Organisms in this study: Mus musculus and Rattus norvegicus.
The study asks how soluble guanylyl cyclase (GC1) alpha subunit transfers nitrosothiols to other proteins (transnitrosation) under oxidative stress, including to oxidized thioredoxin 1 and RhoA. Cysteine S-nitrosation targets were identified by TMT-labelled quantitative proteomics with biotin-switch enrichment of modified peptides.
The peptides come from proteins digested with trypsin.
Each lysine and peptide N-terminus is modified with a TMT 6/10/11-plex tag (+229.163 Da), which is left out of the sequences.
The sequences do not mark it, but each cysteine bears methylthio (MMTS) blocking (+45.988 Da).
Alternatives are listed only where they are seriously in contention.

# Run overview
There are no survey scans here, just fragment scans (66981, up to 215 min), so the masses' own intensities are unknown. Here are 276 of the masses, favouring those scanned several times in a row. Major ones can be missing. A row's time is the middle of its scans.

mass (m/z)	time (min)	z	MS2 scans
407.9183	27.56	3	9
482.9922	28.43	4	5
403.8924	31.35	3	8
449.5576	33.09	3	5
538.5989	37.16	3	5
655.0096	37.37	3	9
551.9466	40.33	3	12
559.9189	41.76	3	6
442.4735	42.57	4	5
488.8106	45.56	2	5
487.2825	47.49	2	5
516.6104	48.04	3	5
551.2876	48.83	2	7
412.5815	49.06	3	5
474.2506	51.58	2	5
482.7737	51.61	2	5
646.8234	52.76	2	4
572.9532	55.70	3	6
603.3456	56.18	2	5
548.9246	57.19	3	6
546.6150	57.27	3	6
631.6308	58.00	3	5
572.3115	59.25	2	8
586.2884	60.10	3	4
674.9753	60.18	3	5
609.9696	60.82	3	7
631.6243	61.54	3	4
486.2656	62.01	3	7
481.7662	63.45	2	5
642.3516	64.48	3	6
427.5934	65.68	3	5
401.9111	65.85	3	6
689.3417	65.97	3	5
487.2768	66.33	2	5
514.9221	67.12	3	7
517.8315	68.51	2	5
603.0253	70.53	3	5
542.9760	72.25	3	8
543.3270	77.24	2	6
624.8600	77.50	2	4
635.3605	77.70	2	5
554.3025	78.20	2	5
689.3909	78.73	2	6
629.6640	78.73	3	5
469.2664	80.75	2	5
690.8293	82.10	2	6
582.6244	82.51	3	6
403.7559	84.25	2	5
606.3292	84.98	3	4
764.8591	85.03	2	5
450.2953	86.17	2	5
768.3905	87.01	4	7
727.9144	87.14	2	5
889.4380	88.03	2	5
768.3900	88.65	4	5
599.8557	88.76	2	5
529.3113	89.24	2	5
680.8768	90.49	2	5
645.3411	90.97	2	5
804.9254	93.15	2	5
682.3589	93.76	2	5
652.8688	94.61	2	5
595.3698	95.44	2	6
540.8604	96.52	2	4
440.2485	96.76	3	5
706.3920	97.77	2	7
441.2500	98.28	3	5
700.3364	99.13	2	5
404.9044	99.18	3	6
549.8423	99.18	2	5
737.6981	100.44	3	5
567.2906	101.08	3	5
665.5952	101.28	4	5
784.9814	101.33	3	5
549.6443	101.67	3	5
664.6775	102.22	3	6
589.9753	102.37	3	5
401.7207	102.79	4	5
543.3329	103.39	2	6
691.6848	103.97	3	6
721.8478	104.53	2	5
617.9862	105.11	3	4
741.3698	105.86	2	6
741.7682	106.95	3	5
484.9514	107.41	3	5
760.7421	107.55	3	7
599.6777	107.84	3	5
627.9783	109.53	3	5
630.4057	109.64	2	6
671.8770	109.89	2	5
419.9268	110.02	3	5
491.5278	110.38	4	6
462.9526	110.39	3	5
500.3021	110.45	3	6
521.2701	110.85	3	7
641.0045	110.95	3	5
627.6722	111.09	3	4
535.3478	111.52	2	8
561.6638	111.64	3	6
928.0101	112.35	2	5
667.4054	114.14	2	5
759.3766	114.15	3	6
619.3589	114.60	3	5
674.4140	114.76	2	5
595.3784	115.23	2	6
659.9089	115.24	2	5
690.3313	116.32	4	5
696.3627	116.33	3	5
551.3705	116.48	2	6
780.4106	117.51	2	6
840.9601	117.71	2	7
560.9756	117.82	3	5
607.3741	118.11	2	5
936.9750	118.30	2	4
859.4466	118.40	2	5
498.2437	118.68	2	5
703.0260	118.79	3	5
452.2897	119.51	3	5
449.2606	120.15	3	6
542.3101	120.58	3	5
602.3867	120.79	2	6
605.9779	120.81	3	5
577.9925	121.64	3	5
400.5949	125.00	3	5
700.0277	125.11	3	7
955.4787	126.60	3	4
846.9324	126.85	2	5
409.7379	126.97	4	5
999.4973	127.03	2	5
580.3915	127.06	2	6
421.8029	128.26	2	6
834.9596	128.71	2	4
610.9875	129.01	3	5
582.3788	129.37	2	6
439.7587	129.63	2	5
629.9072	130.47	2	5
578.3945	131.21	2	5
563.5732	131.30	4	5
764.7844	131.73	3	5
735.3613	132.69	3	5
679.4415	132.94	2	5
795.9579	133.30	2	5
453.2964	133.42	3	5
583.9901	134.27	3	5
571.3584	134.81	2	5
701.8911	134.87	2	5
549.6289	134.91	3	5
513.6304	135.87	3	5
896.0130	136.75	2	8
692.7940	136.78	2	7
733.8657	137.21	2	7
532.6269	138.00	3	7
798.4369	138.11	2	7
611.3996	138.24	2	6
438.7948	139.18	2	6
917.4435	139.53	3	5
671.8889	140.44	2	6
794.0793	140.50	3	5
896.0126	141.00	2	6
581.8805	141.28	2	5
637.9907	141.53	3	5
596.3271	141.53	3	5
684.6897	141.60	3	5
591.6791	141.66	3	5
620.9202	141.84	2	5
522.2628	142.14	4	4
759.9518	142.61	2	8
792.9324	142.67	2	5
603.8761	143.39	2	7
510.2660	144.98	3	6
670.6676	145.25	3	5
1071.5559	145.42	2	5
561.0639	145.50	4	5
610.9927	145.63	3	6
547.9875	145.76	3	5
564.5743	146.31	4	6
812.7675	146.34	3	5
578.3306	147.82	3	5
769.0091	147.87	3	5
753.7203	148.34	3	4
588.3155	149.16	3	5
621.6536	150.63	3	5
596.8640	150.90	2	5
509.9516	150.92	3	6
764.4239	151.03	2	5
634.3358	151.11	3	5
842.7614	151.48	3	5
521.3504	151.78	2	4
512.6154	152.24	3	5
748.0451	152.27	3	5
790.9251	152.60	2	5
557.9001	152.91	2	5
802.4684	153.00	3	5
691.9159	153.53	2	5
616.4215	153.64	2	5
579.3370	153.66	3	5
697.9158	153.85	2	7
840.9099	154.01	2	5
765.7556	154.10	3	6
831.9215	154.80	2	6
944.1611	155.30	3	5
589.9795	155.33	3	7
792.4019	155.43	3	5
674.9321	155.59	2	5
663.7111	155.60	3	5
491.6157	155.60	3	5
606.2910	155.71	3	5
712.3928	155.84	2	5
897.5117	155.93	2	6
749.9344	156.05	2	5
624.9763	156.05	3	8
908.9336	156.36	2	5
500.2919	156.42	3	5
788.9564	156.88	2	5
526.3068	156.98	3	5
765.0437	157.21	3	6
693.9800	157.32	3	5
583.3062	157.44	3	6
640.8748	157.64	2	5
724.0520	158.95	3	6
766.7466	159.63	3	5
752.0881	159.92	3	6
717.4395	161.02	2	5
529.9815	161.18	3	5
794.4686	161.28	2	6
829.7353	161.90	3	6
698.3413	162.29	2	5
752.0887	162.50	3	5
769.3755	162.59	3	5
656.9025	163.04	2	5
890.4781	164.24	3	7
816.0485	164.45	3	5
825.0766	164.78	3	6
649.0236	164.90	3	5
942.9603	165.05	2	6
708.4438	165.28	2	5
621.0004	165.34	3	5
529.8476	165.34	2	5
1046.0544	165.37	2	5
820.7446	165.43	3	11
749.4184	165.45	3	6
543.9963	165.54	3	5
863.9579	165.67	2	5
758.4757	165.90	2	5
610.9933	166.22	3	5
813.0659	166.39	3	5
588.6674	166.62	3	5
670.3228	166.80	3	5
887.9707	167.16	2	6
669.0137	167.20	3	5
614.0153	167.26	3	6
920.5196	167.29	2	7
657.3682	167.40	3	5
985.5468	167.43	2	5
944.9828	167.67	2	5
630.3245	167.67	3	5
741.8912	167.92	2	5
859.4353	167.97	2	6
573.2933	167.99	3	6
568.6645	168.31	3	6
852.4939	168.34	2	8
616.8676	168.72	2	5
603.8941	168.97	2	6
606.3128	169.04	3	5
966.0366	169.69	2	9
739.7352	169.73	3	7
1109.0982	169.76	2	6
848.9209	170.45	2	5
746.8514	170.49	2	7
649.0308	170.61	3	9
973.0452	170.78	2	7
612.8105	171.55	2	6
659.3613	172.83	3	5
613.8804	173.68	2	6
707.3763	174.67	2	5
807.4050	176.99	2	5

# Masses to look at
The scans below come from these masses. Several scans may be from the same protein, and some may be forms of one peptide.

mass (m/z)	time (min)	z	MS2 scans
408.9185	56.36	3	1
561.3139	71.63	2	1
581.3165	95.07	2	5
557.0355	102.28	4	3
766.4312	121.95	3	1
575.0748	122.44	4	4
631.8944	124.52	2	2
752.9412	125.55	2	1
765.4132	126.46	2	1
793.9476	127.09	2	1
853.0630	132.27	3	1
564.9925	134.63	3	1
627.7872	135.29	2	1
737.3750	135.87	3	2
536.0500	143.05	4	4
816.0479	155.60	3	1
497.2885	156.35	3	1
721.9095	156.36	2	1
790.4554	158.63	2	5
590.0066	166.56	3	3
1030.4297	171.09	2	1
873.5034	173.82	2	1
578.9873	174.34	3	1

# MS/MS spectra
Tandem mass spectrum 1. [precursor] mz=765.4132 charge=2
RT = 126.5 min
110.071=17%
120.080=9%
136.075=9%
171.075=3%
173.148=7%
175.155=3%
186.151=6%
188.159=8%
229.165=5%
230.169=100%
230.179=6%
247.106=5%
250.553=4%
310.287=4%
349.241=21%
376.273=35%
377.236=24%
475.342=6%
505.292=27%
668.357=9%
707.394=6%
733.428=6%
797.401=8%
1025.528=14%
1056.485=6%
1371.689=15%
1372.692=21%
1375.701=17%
Annotation:
immonium F	120.080
immonium Y	136.075
intact tag	230.169
a1	349.241
y1	376.273
b1	377.236
y2	475.342
b2	505.292
b3	668.357
y4	733.428
b4	797.401
y6	1025.528
Interpretation: FQYEEEVK
Reliability: very strong
Competing matches: none close
Protein: Crooked neck-like protein 1 (Crnkl1, P63155, Rattus norvegicus)

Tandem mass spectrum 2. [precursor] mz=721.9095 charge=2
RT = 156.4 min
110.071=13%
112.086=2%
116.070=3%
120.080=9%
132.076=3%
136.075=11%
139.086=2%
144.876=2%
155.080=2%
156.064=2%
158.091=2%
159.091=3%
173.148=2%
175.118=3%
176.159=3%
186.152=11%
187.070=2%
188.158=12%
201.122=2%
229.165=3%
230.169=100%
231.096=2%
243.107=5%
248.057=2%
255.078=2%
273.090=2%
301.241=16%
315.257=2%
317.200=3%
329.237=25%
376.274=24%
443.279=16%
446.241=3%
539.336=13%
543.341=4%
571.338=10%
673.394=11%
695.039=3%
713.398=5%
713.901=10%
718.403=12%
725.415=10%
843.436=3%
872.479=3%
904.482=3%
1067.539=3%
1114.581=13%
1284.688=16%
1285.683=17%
Annotation:
immonium F	120.080
immonium Y	136.075
immonium W	159.091
intact tag	230.169
internal NQ	243.107
a1	301.241
b1	329.237
y1	376.274
b2	443.279
y2	539.336
a3	543.341
b3	571.338
precursor-NH3++	713.398
b4	718.403
y3	725.415
y4	872.479
b5	904.482
b6	1067.539
y6	1114.581
Interpretation: VNQFWYK
Reliability: very strong
Competing matches: none close
Protein: Crooked neck-like protein 1 (Crnkl1, P63155, Rattus norvegicus)

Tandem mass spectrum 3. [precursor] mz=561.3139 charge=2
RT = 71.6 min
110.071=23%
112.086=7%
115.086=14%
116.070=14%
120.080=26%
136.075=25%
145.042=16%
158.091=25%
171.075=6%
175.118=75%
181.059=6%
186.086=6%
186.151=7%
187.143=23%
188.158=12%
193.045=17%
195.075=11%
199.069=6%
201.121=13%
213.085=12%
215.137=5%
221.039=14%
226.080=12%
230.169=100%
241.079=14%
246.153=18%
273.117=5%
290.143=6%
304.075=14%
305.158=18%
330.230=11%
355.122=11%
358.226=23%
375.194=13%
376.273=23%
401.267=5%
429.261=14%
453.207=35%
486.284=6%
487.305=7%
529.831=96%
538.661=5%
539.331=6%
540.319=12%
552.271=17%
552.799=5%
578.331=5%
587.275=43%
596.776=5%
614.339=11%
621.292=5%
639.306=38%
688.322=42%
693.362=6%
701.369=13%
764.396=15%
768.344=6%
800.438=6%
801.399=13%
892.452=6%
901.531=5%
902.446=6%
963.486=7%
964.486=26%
Annotation:
immonium R-NH3	112.086
immonium F	120.080
y1-NH3	158.091
y1	175.118
intact tag	230.169
internal GQS	273.117
y2-NH3	305.158
a1	330.230
b1	358.226
a2	401.267
b2	429.261
b3	486.284
precursor-NH3++	552.799
b4	614.339
y6	693.362
b5	701.369
y7	764.396
b6	800.438
Interpretation: QAGQSVFR
Reliability: very strong
Competing matches: none close
Protein: MIF4G domain-containing protein (Mif4gd, Q6AXU7, Rattus norvegicus)

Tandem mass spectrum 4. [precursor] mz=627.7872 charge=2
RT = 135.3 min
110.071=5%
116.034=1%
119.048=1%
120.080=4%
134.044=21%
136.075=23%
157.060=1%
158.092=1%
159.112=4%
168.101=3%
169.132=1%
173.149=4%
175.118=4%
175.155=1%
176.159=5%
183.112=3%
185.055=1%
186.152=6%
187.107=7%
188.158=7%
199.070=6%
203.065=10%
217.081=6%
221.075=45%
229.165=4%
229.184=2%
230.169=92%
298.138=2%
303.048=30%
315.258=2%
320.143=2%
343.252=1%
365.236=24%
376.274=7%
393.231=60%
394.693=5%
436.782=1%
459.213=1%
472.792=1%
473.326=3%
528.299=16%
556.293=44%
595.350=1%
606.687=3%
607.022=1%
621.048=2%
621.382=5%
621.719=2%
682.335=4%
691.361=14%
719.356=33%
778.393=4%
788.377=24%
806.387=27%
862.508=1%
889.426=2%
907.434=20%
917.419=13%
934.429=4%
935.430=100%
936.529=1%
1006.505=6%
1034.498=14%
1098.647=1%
Annotation:
y1-H2O	116.034
y1	134.044
immonium Y	136.075
internal VS-CO	159.112
internal VS	187.107
internal SE-H2O	199.070
y2-H2O	203.065
internal SE	217.081
y2	221.075
intact tag	230.169
y3	320.143
a1	365.236
b1	393.231
a2	528.299
b2	556.293
a3	691.361
b3	719.356
a4	778.393
b4-H2O	788.377
b4	806.387
a5	907.434
b5-H2O	917.419
b5	935.430
a6	1006.505
b6	1034.498
Interpretation: YYYSEVSD
Reliability: very strong
Competing matches: none close
Protein: MIF4G domain-containing protein (Mif4gd, Q6AXU7, Rattus norvegicus)

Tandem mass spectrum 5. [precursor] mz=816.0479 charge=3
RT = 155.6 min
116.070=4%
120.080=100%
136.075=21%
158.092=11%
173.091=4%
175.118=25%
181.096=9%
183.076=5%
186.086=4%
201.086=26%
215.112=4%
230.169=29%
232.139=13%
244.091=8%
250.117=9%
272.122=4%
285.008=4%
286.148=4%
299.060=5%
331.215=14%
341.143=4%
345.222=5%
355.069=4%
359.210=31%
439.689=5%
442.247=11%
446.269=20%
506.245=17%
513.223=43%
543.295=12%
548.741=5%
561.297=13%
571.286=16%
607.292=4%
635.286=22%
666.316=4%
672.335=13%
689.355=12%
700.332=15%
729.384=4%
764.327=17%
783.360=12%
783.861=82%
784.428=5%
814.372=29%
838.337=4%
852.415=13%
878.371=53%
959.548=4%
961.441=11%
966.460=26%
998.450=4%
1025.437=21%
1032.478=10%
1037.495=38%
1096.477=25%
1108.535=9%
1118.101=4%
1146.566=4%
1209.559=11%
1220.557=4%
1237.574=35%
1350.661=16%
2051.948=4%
Annotation:
immonium F	120.080
immonium Y	136.075
y1-NH3	158.092
internal EA-CO	173.091
y1	175.118
internal EA-H2O	183.076
internal AN	186.086
internal EA	201.086
y2-NH3	215.112
intact tag	230.169
y2	232.139
internal EN	244.091
internal EAA	272.122
a1	331.215
y3	345.222
b1	359.210
b2-CH4SO	442.247
y4	446.269
b2	506.245
y5	561.297
b3-CH4SO	571.286
a3	607.292
b3	635.286
y6	689.355
b4-CH4SO	700.332
b4	764.327
b5-CH4SO	814.372
y7	852.415
b5	878.371
b6-CH4SO	961.441
y8	966.460
b6	1025.437
b7-CH4SO	1032.478
y9	1037.495
b7	1096.477
y10	1108.535
b8	1209.559
y11-NH3	1220.557
y11	1237.574
y12	1350.661
Interpretation: EM(ox)EENFALEAANYQDTIGR
Reliability: very strong
Competing matches: none close
Protein: Vimentin (Vim, P31000, Rattus norvegicus)

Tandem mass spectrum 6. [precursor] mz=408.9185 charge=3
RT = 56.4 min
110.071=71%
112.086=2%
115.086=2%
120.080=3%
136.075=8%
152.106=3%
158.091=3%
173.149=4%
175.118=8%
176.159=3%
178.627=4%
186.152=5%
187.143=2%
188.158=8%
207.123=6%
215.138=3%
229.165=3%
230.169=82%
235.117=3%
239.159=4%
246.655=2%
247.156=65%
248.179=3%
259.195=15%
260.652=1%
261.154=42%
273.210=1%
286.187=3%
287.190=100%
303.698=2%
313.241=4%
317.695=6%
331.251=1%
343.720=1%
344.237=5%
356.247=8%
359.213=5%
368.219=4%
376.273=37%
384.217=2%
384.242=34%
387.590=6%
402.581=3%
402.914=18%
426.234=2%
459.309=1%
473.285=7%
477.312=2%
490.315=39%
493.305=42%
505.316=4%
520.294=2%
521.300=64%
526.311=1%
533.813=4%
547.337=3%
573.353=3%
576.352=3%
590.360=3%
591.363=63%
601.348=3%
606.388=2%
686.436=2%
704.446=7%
Annotation:
immonium H	110.071
internal LT-CO	187.143
internal PH-CO	207.123
internal LT	215.138
intact tag	230.169
internal PH	235.117
a1	259.195
b3++	261.154
b1	287.190
b4++	317.695
y4-H2O++	343.720
a2	356.247
b5-H2O++	359.213
b5++	368.219
y1	376.273
b2	384.242
precursor-H2O+++	402.914
y2-NH3	473.285
y2	490.315
a3	493.305
b3	521.300
y3-H2O	573.353
y3	591.363
y4-H2O	686.436
y4	704.446
Interpretation: GPHLTNK
Reliability: very strong
Competing matches: none close
Protein: Guanine nucleotide-binding protein-like 3 (Gnl3, Q811S9, Rattus norvegicus)

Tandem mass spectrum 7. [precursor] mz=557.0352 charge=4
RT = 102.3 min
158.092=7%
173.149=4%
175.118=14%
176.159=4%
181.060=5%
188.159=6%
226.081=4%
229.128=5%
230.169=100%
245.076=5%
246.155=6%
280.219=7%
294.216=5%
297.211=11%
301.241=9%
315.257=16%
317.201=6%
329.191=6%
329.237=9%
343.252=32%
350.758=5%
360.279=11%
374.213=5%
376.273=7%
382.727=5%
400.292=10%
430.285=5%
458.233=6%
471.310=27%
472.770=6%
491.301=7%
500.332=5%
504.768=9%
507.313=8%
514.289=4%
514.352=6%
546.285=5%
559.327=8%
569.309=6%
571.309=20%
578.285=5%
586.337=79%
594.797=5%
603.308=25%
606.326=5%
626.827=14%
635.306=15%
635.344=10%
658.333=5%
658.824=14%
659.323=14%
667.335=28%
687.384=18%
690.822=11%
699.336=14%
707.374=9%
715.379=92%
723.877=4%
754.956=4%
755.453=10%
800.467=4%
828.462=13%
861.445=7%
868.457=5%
Annotation:
y1-NH3	158.092
y1	175.118
y2-NH3	229.128
intact tag	230.169
internal DE	245.076
y2	246.155
a1	315.257
y3-CH4SO	329.191
b1	343.252
y4-CH4SO	458.233
b2	471.310
y6-CH4SO++	472.770
y6++	504.768
y7-CH4SO++	546.285
b3-NH3	569.309
y7++	578.285
b3	586.337
y8-CH4SO++	603.308
y8++	635.306
y9-CH4SO++	667.335
a4	687.384
y9-NH3++	690.822
y9++	699.336
b4	715.379
a5	800.467
b5	828.462
Interpretation: LQDEIQNM(ox)KEEM(ox)AR
Reliability: very strong
Competing matches: none close
Protein: Vimentin (Vim, P31000, Rattus norvegicus)

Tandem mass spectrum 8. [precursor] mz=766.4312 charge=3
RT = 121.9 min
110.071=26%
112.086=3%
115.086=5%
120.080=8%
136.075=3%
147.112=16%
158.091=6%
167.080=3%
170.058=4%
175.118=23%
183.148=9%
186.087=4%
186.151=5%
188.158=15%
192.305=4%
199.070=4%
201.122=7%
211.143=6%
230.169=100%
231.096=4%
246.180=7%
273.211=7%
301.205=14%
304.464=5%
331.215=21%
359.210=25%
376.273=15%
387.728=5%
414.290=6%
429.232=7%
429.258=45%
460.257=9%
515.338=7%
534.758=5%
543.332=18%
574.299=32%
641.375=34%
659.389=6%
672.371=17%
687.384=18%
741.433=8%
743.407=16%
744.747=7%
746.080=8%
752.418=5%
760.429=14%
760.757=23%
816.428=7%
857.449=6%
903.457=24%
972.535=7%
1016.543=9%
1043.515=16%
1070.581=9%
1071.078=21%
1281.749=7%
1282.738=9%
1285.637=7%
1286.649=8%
Annotation:
immonium H	110.071
immonium R-NH3	112.086
y1-NH3	158.091
y1	175.118
internal LP-CO	183.148
internal SL	201.122
internal LP	211.143
intact tag	230.169
y3-H2O++	301.205
a1	331.215
b1	359.210
internal LVDT	429.232
y5++	429.258
b2	460.257
b3	574.299
y9++	641.375
a4	659.389
b4	687.384
y11++	741.433
precursor-H2O+++	760.429
precursor-NH3+++	760.757
b5	816.428
b6	903.457
y6	972.535
b7	1016.543
y9	1281.749
Interpretation: ETNLESLPLVDTHSKR
Reliability: very strong
Competing matches: none close
Protein: Vimentin (Vim, P31000, Rattus norvegicus)

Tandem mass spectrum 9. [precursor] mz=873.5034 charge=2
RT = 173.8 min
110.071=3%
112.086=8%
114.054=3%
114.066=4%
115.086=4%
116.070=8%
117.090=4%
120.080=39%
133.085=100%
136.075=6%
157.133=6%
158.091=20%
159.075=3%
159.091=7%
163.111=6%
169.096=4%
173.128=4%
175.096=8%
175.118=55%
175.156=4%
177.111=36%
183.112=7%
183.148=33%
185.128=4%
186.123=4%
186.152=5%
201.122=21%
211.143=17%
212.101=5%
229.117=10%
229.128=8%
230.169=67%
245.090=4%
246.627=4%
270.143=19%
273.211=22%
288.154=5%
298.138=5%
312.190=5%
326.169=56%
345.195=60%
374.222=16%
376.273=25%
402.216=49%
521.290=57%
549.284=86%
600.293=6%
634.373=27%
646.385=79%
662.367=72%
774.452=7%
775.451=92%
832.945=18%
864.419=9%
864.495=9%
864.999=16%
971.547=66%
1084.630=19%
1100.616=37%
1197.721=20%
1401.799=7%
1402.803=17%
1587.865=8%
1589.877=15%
Annotation:
immonium R-NH3	112.086
immonium F	120.080
internal LA-CO	157.133
y1-NH3	158.091
internal LS-CO	173.128
y1	175.118
internal LS-H2O	183.112
internal LP-CO	183.148
internal LA	185.128
internal LS	201.122
internal LP	211.143
internal ID	229.117
y2-NH3	229.128
intact tag	230.169
internal LSS-H2O	270.143
internal LSS	288.154
internal PID	326.169
b1	345.195
a2	374.222
b2	402.216
a3	521.290
b3	549.284
a4	634.373
y6	646.385
b4	662.367
b5	775.451
precursor-H2O++	864.495
precursor-H2O++ iso1	864.999
y9	971.547
y10	1084.630
b8	1100.616
y11	1197.721
y13	1401.799
Interpretation: DGFLLPIDLSSLAR
Reliability: very strong
Competing matches: none close
Protein: MIF4G domain-containing protein (Mif4gd, Q6AXU7, Rattus norvegicus)

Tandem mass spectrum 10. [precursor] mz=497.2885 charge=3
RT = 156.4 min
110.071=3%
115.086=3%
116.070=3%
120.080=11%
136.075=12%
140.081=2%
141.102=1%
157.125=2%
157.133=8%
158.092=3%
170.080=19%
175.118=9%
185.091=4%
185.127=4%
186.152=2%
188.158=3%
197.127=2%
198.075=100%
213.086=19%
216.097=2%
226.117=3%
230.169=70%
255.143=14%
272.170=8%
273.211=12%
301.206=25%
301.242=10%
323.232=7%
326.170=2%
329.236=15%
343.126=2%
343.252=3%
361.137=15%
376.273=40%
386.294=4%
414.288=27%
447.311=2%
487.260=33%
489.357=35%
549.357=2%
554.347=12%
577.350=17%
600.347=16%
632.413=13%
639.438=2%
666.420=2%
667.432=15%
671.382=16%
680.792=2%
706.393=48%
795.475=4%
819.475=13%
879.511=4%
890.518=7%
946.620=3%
Annotation:
immonium Y	136.075
y1-NH3	158.092
y1	175.118
intact tag	230.169
y2-NH3	255.143
y2	272.170
a1	273.211
b1	301.206
a2	386.294
b2	414.288
y4	487.260
a3	549.357
b3	577.350
y5	600.347
y6	671.382
b4	706.393
b5	819.475
b6	890.518
Interpretation: AIYELAISQPR
Reliability: very strong
Competing matches: none close
Protein: Crooked neck-like protein 1 (Crnkl1, P63155, Rattus norvegicus)

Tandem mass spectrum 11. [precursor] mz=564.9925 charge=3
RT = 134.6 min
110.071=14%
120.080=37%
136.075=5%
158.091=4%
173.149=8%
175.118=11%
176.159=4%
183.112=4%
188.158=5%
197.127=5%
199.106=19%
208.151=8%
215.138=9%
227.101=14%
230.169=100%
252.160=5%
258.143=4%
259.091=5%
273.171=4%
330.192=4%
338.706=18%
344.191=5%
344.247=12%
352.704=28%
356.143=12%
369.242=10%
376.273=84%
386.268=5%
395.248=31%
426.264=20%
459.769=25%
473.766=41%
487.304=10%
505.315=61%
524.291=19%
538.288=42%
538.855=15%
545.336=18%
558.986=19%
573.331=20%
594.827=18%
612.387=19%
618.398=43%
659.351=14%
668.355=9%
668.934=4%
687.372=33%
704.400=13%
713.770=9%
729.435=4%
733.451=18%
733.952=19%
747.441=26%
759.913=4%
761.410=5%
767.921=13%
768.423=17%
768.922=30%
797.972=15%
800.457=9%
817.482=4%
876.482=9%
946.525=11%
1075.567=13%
Annotation:
immonium F	120.080
intact tag	230.169
internal EE	259.091
b4-NH3++	344.191
b4++	352.704
y1	376.273
b1	386.268
b2-NH3	426.264
b6++	473.766
y2-H2O	487.304
y2	505.315
b7++	538.288
precursor-H2O+++	558.986
b3-NH3	573.331
b8++	594.827
y3	618.398
b9++	659.351
b4-NH3	687.372
b4	704.400
y4-H2O	729.435
y4	747.441
b5-NH3	800.457
b5	817.482
y5	876.482
b6	946.525
b7	1075.567
Interpretation: RGFNLEELEK
Reliability: very strong
Competing matches: none close
Protein: Guanine nucleotide-binding protein-like 3 (Gnl3, Q811S9, Rattus norvegicus)

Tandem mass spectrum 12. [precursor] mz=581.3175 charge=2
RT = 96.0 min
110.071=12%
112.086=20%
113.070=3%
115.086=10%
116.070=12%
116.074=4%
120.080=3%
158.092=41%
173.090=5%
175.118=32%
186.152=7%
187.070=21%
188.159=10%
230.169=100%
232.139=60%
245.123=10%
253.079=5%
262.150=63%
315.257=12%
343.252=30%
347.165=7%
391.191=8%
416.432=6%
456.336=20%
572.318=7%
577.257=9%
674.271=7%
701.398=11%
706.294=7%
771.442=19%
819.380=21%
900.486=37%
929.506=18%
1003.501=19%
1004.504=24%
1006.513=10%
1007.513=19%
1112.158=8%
Annotation:
immonium R-NH3	112.086
y1-NH3	158.092
y1	175.118
internal EG	187.070
intact tag	230.169
y2-NH3	245.123
y2	262.150
a1	315.257
b1	343.252
y3	391.191
b2	456.336
y5	577.257
y6	706.294
b5	771.442
y7	819.380
b6	900.486
Interpretation: LLEGEESR
Reliability: very strong
Competing matches: none close
Protein: Vimentin (Vim, P31000, Rattus norvegicus) (or a close relative)

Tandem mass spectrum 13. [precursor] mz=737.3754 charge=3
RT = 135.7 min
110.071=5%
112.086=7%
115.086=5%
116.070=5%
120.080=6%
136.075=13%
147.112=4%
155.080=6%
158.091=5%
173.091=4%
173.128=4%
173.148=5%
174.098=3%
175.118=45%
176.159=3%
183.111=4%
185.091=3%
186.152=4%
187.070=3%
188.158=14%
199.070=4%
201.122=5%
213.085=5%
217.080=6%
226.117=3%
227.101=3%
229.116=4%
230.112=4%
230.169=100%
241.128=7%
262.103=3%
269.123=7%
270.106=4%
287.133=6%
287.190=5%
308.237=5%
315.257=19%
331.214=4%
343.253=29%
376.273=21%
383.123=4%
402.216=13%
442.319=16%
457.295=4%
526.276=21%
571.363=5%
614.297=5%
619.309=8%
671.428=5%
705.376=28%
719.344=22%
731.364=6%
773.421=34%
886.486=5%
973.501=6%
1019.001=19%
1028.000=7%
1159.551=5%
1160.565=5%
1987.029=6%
Annotation:
immonium R-NH3	112.086
immonium Y	136.075
y1-NH3	158.091
y1	175.118
intact tag	230.169
y2-NH3	287.133
a1	315.257
b1	343.253
b2	442.319
y8++	526.276
b3	571.363
y10++	619.309
y12++	719.344
precursor-H2O+++	731.364
b5	773.421
b7	973.501
b9	1159.551
b9 iso1	1160.565
Interpretation: LVESDAEADTVREVYER
Reliability: strong
Competing matches: none close
Protein: Crooked neck-like protein 1 (Crnkl1, P63155, Rattus norvegicus)

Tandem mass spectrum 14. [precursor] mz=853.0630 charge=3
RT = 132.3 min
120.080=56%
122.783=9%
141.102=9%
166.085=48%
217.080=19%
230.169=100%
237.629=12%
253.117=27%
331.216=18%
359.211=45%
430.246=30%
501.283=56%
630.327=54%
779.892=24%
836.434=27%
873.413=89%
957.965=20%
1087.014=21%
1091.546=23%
Annotation:
immonium F	120.080
y1	166.085
internal ES	217.080
intact tag	230.169
y2	253.117
a1	331.216
b1	359.211
b2	430.246
b3	501.283
b4	630.327
b6	873.413
b13++	957.965
Interpretation: EAAEQDPDKDIDESESSSF
Reliability: strong
Competing matches: none close
Protein: Crooked neck-like protein 1 (Crnkl1, P63155, Rattus norvegicus)

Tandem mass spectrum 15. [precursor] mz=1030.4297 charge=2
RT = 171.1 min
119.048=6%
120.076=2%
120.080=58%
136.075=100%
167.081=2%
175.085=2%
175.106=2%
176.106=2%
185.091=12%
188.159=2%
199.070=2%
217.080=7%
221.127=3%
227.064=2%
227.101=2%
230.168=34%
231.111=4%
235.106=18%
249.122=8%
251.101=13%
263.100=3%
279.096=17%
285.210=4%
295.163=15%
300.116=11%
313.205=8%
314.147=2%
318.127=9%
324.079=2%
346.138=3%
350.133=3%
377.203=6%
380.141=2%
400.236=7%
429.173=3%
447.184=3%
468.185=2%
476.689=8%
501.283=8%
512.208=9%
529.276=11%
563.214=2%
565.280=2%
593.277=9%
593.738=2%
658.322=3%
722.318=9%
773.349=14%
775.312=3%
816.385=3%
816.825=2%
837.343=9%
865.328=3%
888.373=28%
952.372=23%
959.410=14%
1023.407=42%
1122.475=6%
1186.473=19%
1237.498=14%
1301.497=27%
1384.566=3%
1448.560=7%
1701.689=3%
Annotation:
immonium F	120.080
immonium Y	136.075
internal SE-H2O	199.070
internal SE	217.080
internal FT-CO	221.127
intact tag	230.168
internal FT-H2O	231.111
internal AY	235.106
internal FT	249.122
internal YD-CO	251.101
internal DF	263.100
internal YD	279.096
y2	295.163
internal TTD-H2O	300.116
internal TTD	318.127
internal DAY	350.133
b1	377.203
internal TDY	380.141
b2-CH4SO	400.236
b3-CH4SO	529.276
a3	565.280
b3	593.277
b4-CH4SO	658.322
b4	722.318
b5-CH4SO	773.349
b5	837.343
b6-CH4SO	888.373
b6	952.372
b7-CH4SO	959.410
b7	1023.407
b8-CH4SO	1122.475
b8	1186.473
b9-CH4SO	1237.498
b9	1301.497
b10-CH4SO	1384.566
b10	1448.560
b13-CH4SO	1701.689
Interpretation: M(ox)SEEDDAYDFTTDYI
Reliability: very strong
Competing matches: none close
Protein: Guanine nucleotide-binding protein-like 3 (Gnl3, Q811S9, Rattus norvegicus)

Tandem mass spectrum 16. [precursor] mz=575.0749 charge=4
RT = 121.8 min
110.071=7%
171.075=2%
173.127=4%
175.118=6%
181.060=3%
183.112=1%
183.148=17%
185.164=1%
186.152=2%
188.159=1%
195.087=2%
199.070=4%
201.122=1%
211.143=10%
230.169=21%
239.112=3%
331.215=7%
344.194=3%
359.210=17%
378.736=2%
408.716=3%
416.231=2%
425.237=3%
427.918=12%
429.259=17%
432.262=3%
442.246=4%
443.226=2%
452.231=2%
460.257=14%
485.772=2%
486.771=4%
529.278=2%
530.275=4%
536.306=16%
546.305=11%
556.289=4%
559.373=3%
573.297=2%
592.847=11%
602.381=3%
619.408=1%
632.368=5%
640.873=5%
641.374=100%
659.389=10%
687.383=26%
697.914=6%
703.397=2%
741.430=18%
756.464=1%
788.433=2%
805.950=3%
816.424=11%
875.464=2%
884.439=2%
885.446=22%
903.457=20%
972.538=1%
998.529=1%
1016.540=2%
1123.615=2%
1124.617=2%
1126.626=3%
Same neutral mass as scan 8, in a different charge state and at about the same time. Shared peaks include scan 8's b5, b6, b7, y1, y5++, y6, y9++ and y11++.
Annotation:
immonium H	110.071
internal SL-CO	173.127
y1	175.118
internal SL-H2O	183.112
internal LP-CO	183.148
internal SL	201.122
internal LP	211.143
intact tag	230.169
internal TH	239.112
a1	331.215
b1	359.210
y4++	378.736
internal PLVD	425.237
y9+++	427.918
y5++	429.259
a2	432.262
b2-H2O	442.246
b2	460.257
y6++	486.771
y7++	536.306
a3	546.305
b3-H2O	556.289
y8++	592.847
y3-NH3	602.381
y3	619.408
y9-H2O++	632.368
y9++	641.374
a4	659.389
b4	687.383
y10++	697.914
y11++	741.430
y4	756.464
a5	788.433
y12++	805.950
b5	816.424
a6	875.464
b6-H2O	885.446
b6	903.457
y6	972.538
b7-H2O	998.529
b7	1016.540
Interpretation: ETNLESLPLVDTHSKR
Reliability: very strong
Competing matches: none close
Protein: Vimentin (Vim, P31000, Rattus norvegicus)

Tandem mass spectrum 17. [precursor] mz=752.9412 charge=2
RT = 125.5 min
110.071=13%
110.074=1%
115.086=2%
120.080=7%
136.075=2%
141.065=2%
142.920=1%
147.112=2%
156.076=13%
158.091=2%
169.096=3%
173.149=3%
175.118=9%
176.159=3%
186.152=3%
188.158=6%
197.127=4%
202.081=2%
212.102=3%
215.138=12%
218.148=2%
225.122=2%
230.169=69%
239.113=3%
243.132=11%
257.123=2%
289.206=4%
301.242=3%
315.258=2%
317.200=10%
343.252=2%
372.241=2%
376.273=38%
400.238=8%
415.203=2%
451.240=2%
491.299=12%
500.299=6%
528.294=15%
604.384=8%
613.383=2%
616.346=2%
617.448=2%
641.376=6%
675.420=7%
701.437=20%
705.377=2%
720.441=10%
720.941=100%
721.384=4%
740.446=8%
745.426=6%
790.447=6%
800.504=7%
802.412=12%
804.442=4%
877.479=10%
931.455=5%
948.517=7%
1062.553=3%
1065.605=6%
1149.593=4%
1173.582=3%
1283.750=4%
Annotation:
intact tag	230.169
a1	289.206
b1	317.200
y1	376.273
b2-CH4SO	400.238
y2	491.299
b3-CH4SO	528.294
y3	604.384
b4-CH4SO	641.376
y4	701.437
b4	705.377
precursor-CH4SO++	720.941
b5-CH4SO	740.446
y5	800.504
b5	804.442
b8-CH4SO	1065.605
Interpretation: SM(ox)QIVPLDK
Reliability: very strong
Competing matches: none close
Protein: Guanine nucleotide-binding protein-like 3 (Gnl3, Q811S9, Rattus norvegicus)

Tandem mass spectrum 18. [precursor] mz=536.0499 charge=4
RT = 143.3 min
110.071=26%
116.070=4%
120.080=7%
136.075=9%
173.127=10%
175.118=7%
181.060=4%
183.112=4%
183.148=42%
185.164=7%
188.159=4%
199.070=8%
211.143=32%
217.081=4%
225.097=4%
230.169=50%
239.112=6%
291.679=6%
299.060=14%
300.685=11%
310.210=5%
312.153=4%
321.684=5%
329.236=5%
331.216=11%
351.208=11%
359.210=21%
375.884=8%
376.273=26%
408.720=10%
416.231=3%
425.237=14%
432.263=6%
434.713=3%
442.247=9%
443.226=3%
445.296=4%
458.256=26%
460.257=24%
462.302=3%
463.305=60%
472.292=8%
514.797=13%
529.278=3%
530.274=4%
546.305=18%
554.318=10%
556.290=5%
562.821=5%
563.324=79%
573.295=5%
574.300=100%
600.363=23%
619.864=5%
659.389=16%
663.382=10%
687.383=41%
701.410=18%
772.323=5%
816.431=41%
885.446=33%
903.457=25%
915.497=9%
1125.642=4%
Compared with scan 16, the neutral mass is about 156.10 Da lighter. The peaks in common include scan 16's b1, b2, b4, b5 and b6. Moved by the same mass, divided by the ion's charge: scan 16's y3 to 463.305 (y2 here), y4 to 600.363 (y3 here), y4++ to 300.685 (y3++ here), y5++ to 351.208 (y4++ here), y6++ to 408.720 (y5++ here).
Annotation:
immonium H	110.071
internal LP-CO	183.148
internal ES-H2O	199.070
internal LP	211.143
internal ES	217.081
internal HS	225.097
intact tag	230.169
internal TH	239.112
y3-H2O++	291.679
y3++	300.685
internal PLV	310.210
a1	331.216
y4++	351.208
b1	359.210
y8+++	375.884
y1	376.273
y5++	408.720
internal PLVD	425.237
a2	432.263
b2-H2O	442.247
y2-H2O	445.296
y6++	458.256
b2	460.257
y2	463.305
y7++	514.797
a3	546.305
y8-H2O++	554.318
b3-H2O	556.290
y8++	563.324
b3	574.300
y3	600.363
y9++	619.864
a4	659.389
y10++	663.382
b4	687.383
y4	701.410
b5	816.431
b6-H2O	885.446
b6	903.457
y6	915.497
y8	1125.642
Interpretation: ETNLESLPLVDTHSK
Reliability: very strong
Competing matches: none close
Protein: Vimentin (Vim, P31000, Rattus norvegicus)

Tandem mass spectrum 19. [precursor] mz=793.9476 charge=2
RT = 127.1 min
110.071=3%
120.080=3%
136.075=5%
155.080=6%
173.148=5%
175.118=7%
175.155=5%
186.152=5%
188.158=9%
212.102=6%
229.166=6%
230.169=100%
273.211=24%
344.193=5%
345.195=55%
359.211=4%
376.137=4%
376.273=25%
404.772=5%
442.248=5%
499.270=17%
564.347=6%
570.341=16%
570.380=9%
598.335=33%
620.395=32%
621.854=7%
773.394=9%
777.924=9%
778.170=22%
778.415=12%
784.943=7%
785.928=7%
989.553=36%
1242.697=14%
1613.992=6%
Annotation:
immonium F	120.080
internal PG	155.080
internal PN	212.102
intact tag	230.169
b1	345.195
y1	376.273
b2	442.248
b3	499.270
a4	570.341
b4	598.335
y3	620.395
y10++	621.854
precursor-H2O++	784.943
y7	989.553
y10	1242.697
Interpretation: DPGVPNSAPFK
Reliability: very strong
Competing matches: none close
Protein: Guanine nucleotide-binding protein-like 3 (Gnl3, Q811S9, Rattus norvegicus)

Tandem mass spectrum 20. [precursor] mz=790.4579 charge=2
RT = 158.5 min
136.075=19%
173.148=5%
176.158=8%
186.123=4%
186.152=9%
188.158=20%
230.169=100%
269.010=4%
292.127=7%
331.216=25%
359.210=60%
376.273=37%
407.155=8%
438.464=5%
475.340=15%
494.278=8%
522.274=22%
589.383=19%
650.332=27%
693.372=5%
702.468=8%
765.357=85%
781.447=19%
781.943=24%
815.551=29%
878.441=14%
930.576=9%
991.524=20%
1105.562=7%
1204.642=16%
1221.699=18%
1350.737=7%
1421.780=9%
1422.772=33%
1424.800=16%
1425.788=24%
Annotation:
immonium Y	136.075
intact tag	230.169
internal YQ	292.127
a1	331.216
b1	359.210
y1	376.273
internal YQD	407.155
y2	475.340
a2	494.278
b2	522.274
y3	589.383
b3	650.332
y4	702.468
b4	765.357
precursor-H2O++	781.447
precursor-NH3++	781.943
y5	815.551
b5	878.441
y6	930.576
b6	991.524
b7	1105.562
b8	1204.642
y8	1221.699
Interpretation: EYQDLLNVK
Reliability: very strong
Competing matches: none close
Protein: Vimentin (Vim, P31000, Rattus norvegicus) (or a close relative)

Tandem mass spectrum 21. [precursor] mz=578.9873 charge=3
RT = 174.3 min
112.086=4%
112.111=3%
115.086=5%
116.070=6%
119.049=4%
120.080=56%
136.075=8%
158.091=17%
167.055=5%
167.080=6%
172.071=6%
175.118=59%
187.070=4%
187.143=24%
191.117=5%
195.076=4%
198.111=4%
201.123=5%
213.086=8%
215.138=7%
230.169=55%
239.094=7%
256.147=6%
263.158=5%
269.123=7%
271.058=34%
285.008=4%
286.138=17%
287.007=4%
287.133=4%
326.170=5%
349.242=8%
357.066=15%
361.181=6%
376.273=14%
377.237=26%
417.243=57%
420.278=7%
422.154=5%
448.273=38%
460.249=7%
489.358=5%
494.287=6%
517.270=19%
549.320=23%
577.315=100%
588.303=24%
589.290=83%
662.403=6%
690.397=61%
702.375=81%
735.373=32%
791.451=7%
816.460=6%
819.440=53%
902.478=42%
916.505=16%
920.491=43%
Annotation:
immonium R-NH3	112.086
immonium F	120.080
y1-NH3	158.091
y1	175.118
internal TI-CO	187.143
internal TI	215.138
intact tag	230.169
internal LGD	286.138
y2-NH3	287.133
a1	349.242
b1	377.237
y3	417.243
a2	420.278
b2	448.273
a3	549.320
b3	577.315
y5	589.290
a4	662.403
b4	690.397
y6	702.375
a5	791.451
b5	819.440
b6-H2O	902.478
y8	916.505
b6	920.491
Interpretation: FAELETILGDIER
Reliability: very strong
Competing matches: none close
Protein: Crooked neck-like protein 1 (Crnkl1, P63155, Rattus norvegicus)

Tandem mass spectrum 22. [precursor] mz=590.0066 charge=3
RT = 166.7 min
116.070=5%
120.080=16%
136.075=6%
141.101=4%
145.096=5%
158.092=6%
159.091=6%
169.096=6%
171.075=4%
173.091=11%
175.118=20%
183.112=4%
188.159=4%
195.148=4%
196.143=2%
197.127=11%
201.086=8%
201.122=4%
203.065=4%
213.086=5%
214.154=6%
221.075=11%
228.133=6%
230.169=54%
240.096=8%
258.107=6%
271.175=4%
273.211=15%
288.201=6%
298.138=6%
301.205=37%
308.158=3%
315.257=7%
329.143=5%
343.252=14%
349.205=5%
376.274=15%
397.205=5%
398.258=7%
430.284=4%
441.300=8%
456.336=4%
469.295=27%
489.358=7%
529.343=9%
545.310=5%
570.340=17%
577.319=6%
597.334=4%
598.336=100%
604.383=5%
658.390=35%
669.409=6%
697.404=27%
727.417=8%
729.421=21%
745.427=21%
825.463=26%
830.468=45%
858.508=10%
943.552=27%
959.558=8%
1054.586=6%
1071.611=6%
Annotation:
internal PA-CO	141.101
internal TA-CO	145.096
y1-NH3	158.092
internal PA	169.096
internal TA	173.091
y1	175.118
internal AE	201.086
internal VQ	228.133
intact tag	230.169
internal EQ-H2O	240.096
internal EQ	258.107
y2-NH3	271.175
a1	273.211
y2	288.201
internal PAE	298.138
b1	301.205
internal AEQ	329.143
internal PAEV	397.205
b2	398.258
a3	441.300
b3	469.295
y4	529.343
a4	570.340
b4	598.336
y5	658.390
a5	669.409
b5	697.404
y6	729.421
b6	825.463
y7	830.468
y8	943.552
y9-NH3	1054.586
y9	1071.611
Interpretation: APAEVQITAEQLLR
Reliability: very strong
Competing matches: none close
Protein: Crooked neck-like protein 1 (Crnkl1, P63155, Rattus norvegicus)

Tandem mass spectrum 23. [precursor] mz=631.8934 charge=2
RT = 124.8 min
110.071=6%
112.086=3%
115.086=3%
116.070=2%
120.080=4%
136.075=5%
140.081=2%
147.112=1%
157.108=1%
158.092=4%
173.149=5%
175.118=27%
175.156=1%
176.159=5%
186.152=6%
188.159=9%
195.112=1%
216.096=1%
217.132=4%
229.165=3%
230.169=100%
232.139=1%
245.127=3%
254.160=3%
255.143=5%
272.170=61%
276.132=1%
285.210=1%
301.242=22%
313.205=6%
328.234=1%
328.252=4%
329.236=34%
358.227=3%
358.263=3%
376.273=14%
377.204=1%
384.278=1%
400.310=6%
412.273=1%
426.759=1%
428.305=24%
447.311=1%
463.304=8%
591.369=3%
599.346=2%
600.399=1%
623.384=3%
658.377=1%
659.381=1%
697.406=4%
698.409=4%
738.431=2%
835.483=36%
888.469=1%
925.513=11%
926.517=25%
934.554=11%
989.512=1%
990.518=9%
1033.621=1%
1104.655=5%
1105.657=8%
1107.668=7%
Annotation:
immonium F	120.080
intact tag	230.169
a1	301.242
b1	329.236
y1-H2O	358.263
y1	376.273
a2	400.310
b2	428.305
y2	463.304
y3	591.369
precursor-NH3++	623.384
y4	738.431
y5	835.483
y6	934.554
Interpretation: VVPFQSK
Reliability: very strong
Competing matches: none close
Protein: Guanine nucleotide-binding protein-like 3 (Gnl3, Q811S9, Rattus norvegicus)

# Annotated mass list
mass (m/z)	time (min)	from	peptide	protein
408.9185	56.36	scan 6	GPHLTNK	Gnl3
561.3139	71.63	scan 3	QAGQSVFR	Mif4gd
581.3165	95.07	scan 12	LLEGEESR	Vim (or a close relative)
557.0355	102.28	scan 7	LQDEIQNM(ox)KEEM(ox)AR	Vim
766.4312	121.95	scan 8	ETNLESLPLVDTHSKR	Vim
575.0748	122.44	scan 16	ETNLESLPLVDTHSKR	Vim
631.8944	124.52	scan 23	VVPFQSK	Gnl3
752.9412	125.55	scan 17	SM(ox)QIVPLDK	Gnl3
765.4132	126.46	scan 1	FQYEEEVK	Crnkl1
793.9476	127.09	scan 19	DPGVPNSAPFK	Gnl3
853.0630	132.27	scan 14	EAAEQDPDKDIDESESSSF	Crnkl1
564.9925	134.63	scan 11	RGFNLEELEK	Gnl3
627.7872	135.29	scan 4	YYYSEVSD	Mif4gd
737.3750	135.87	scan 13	LVESDAEADTVREVYER	Crnkl1
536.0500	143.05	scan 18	ETNLESLPLVDTHSK	Vim
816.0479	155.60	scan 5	EM(ox)EENFALEAANYQDTIGR	Vim
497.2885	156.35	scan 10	AIYELAISQPR	Crnkl1
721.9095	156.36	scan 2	VNQFWYK	Crnkl1
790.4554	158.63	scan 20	EYQDLLNVK	Vim (or a close relative)
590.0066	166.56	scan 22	APAEVQITAEQLLR	Crnkl1
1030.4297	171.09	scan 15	M(ox)SEEDDAYDFTTDYI	Gnl3
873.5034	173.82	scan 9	DGFLLPIDLSSLAR	Mif4gd
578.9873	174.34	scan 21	FAELETILGDIER	Crnkl1

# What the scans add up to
- Scans 1, 2, 10, 13, 14, 21 and 22: 7 peptides of Crooked neck-like protein 1 (Crnkl1, P63155, Rattus norvegicus). These scans cover residues 22-35, 148-154, 317-324, 339-355, 485-497, 500-510 and 672-690 of its 690 residues.
- Scans 3, 4 and 9: 3 peptides of MIF4G domain-containing protein (Mif4gd, Q6AXU7, Rattus norvegicus). These scans cover residues 69-76, 179-192 and 215-222 of its 222 residues.
- Scans 5, 7, 8, 12, 16, 18 and 20: 6 peptides of Vimentin (Vim, P31000, Rattus norvegicus). These scans cover residues 346-378, 382-390, 403-410 and 425-440 of its 466 residues. 2 of the peptides could also come from a close relative.
- Scans 6, 11, 15, 17, 19 and 23: 6 peptides of Guanine nucleotide-binding protein-like 3 (Gnl3, Q811S9, Rattus norvegicus). These scans cover residues 47-57, 221-227, 286-294, 420-429, 440-446 and 524-538 of its 538 residues.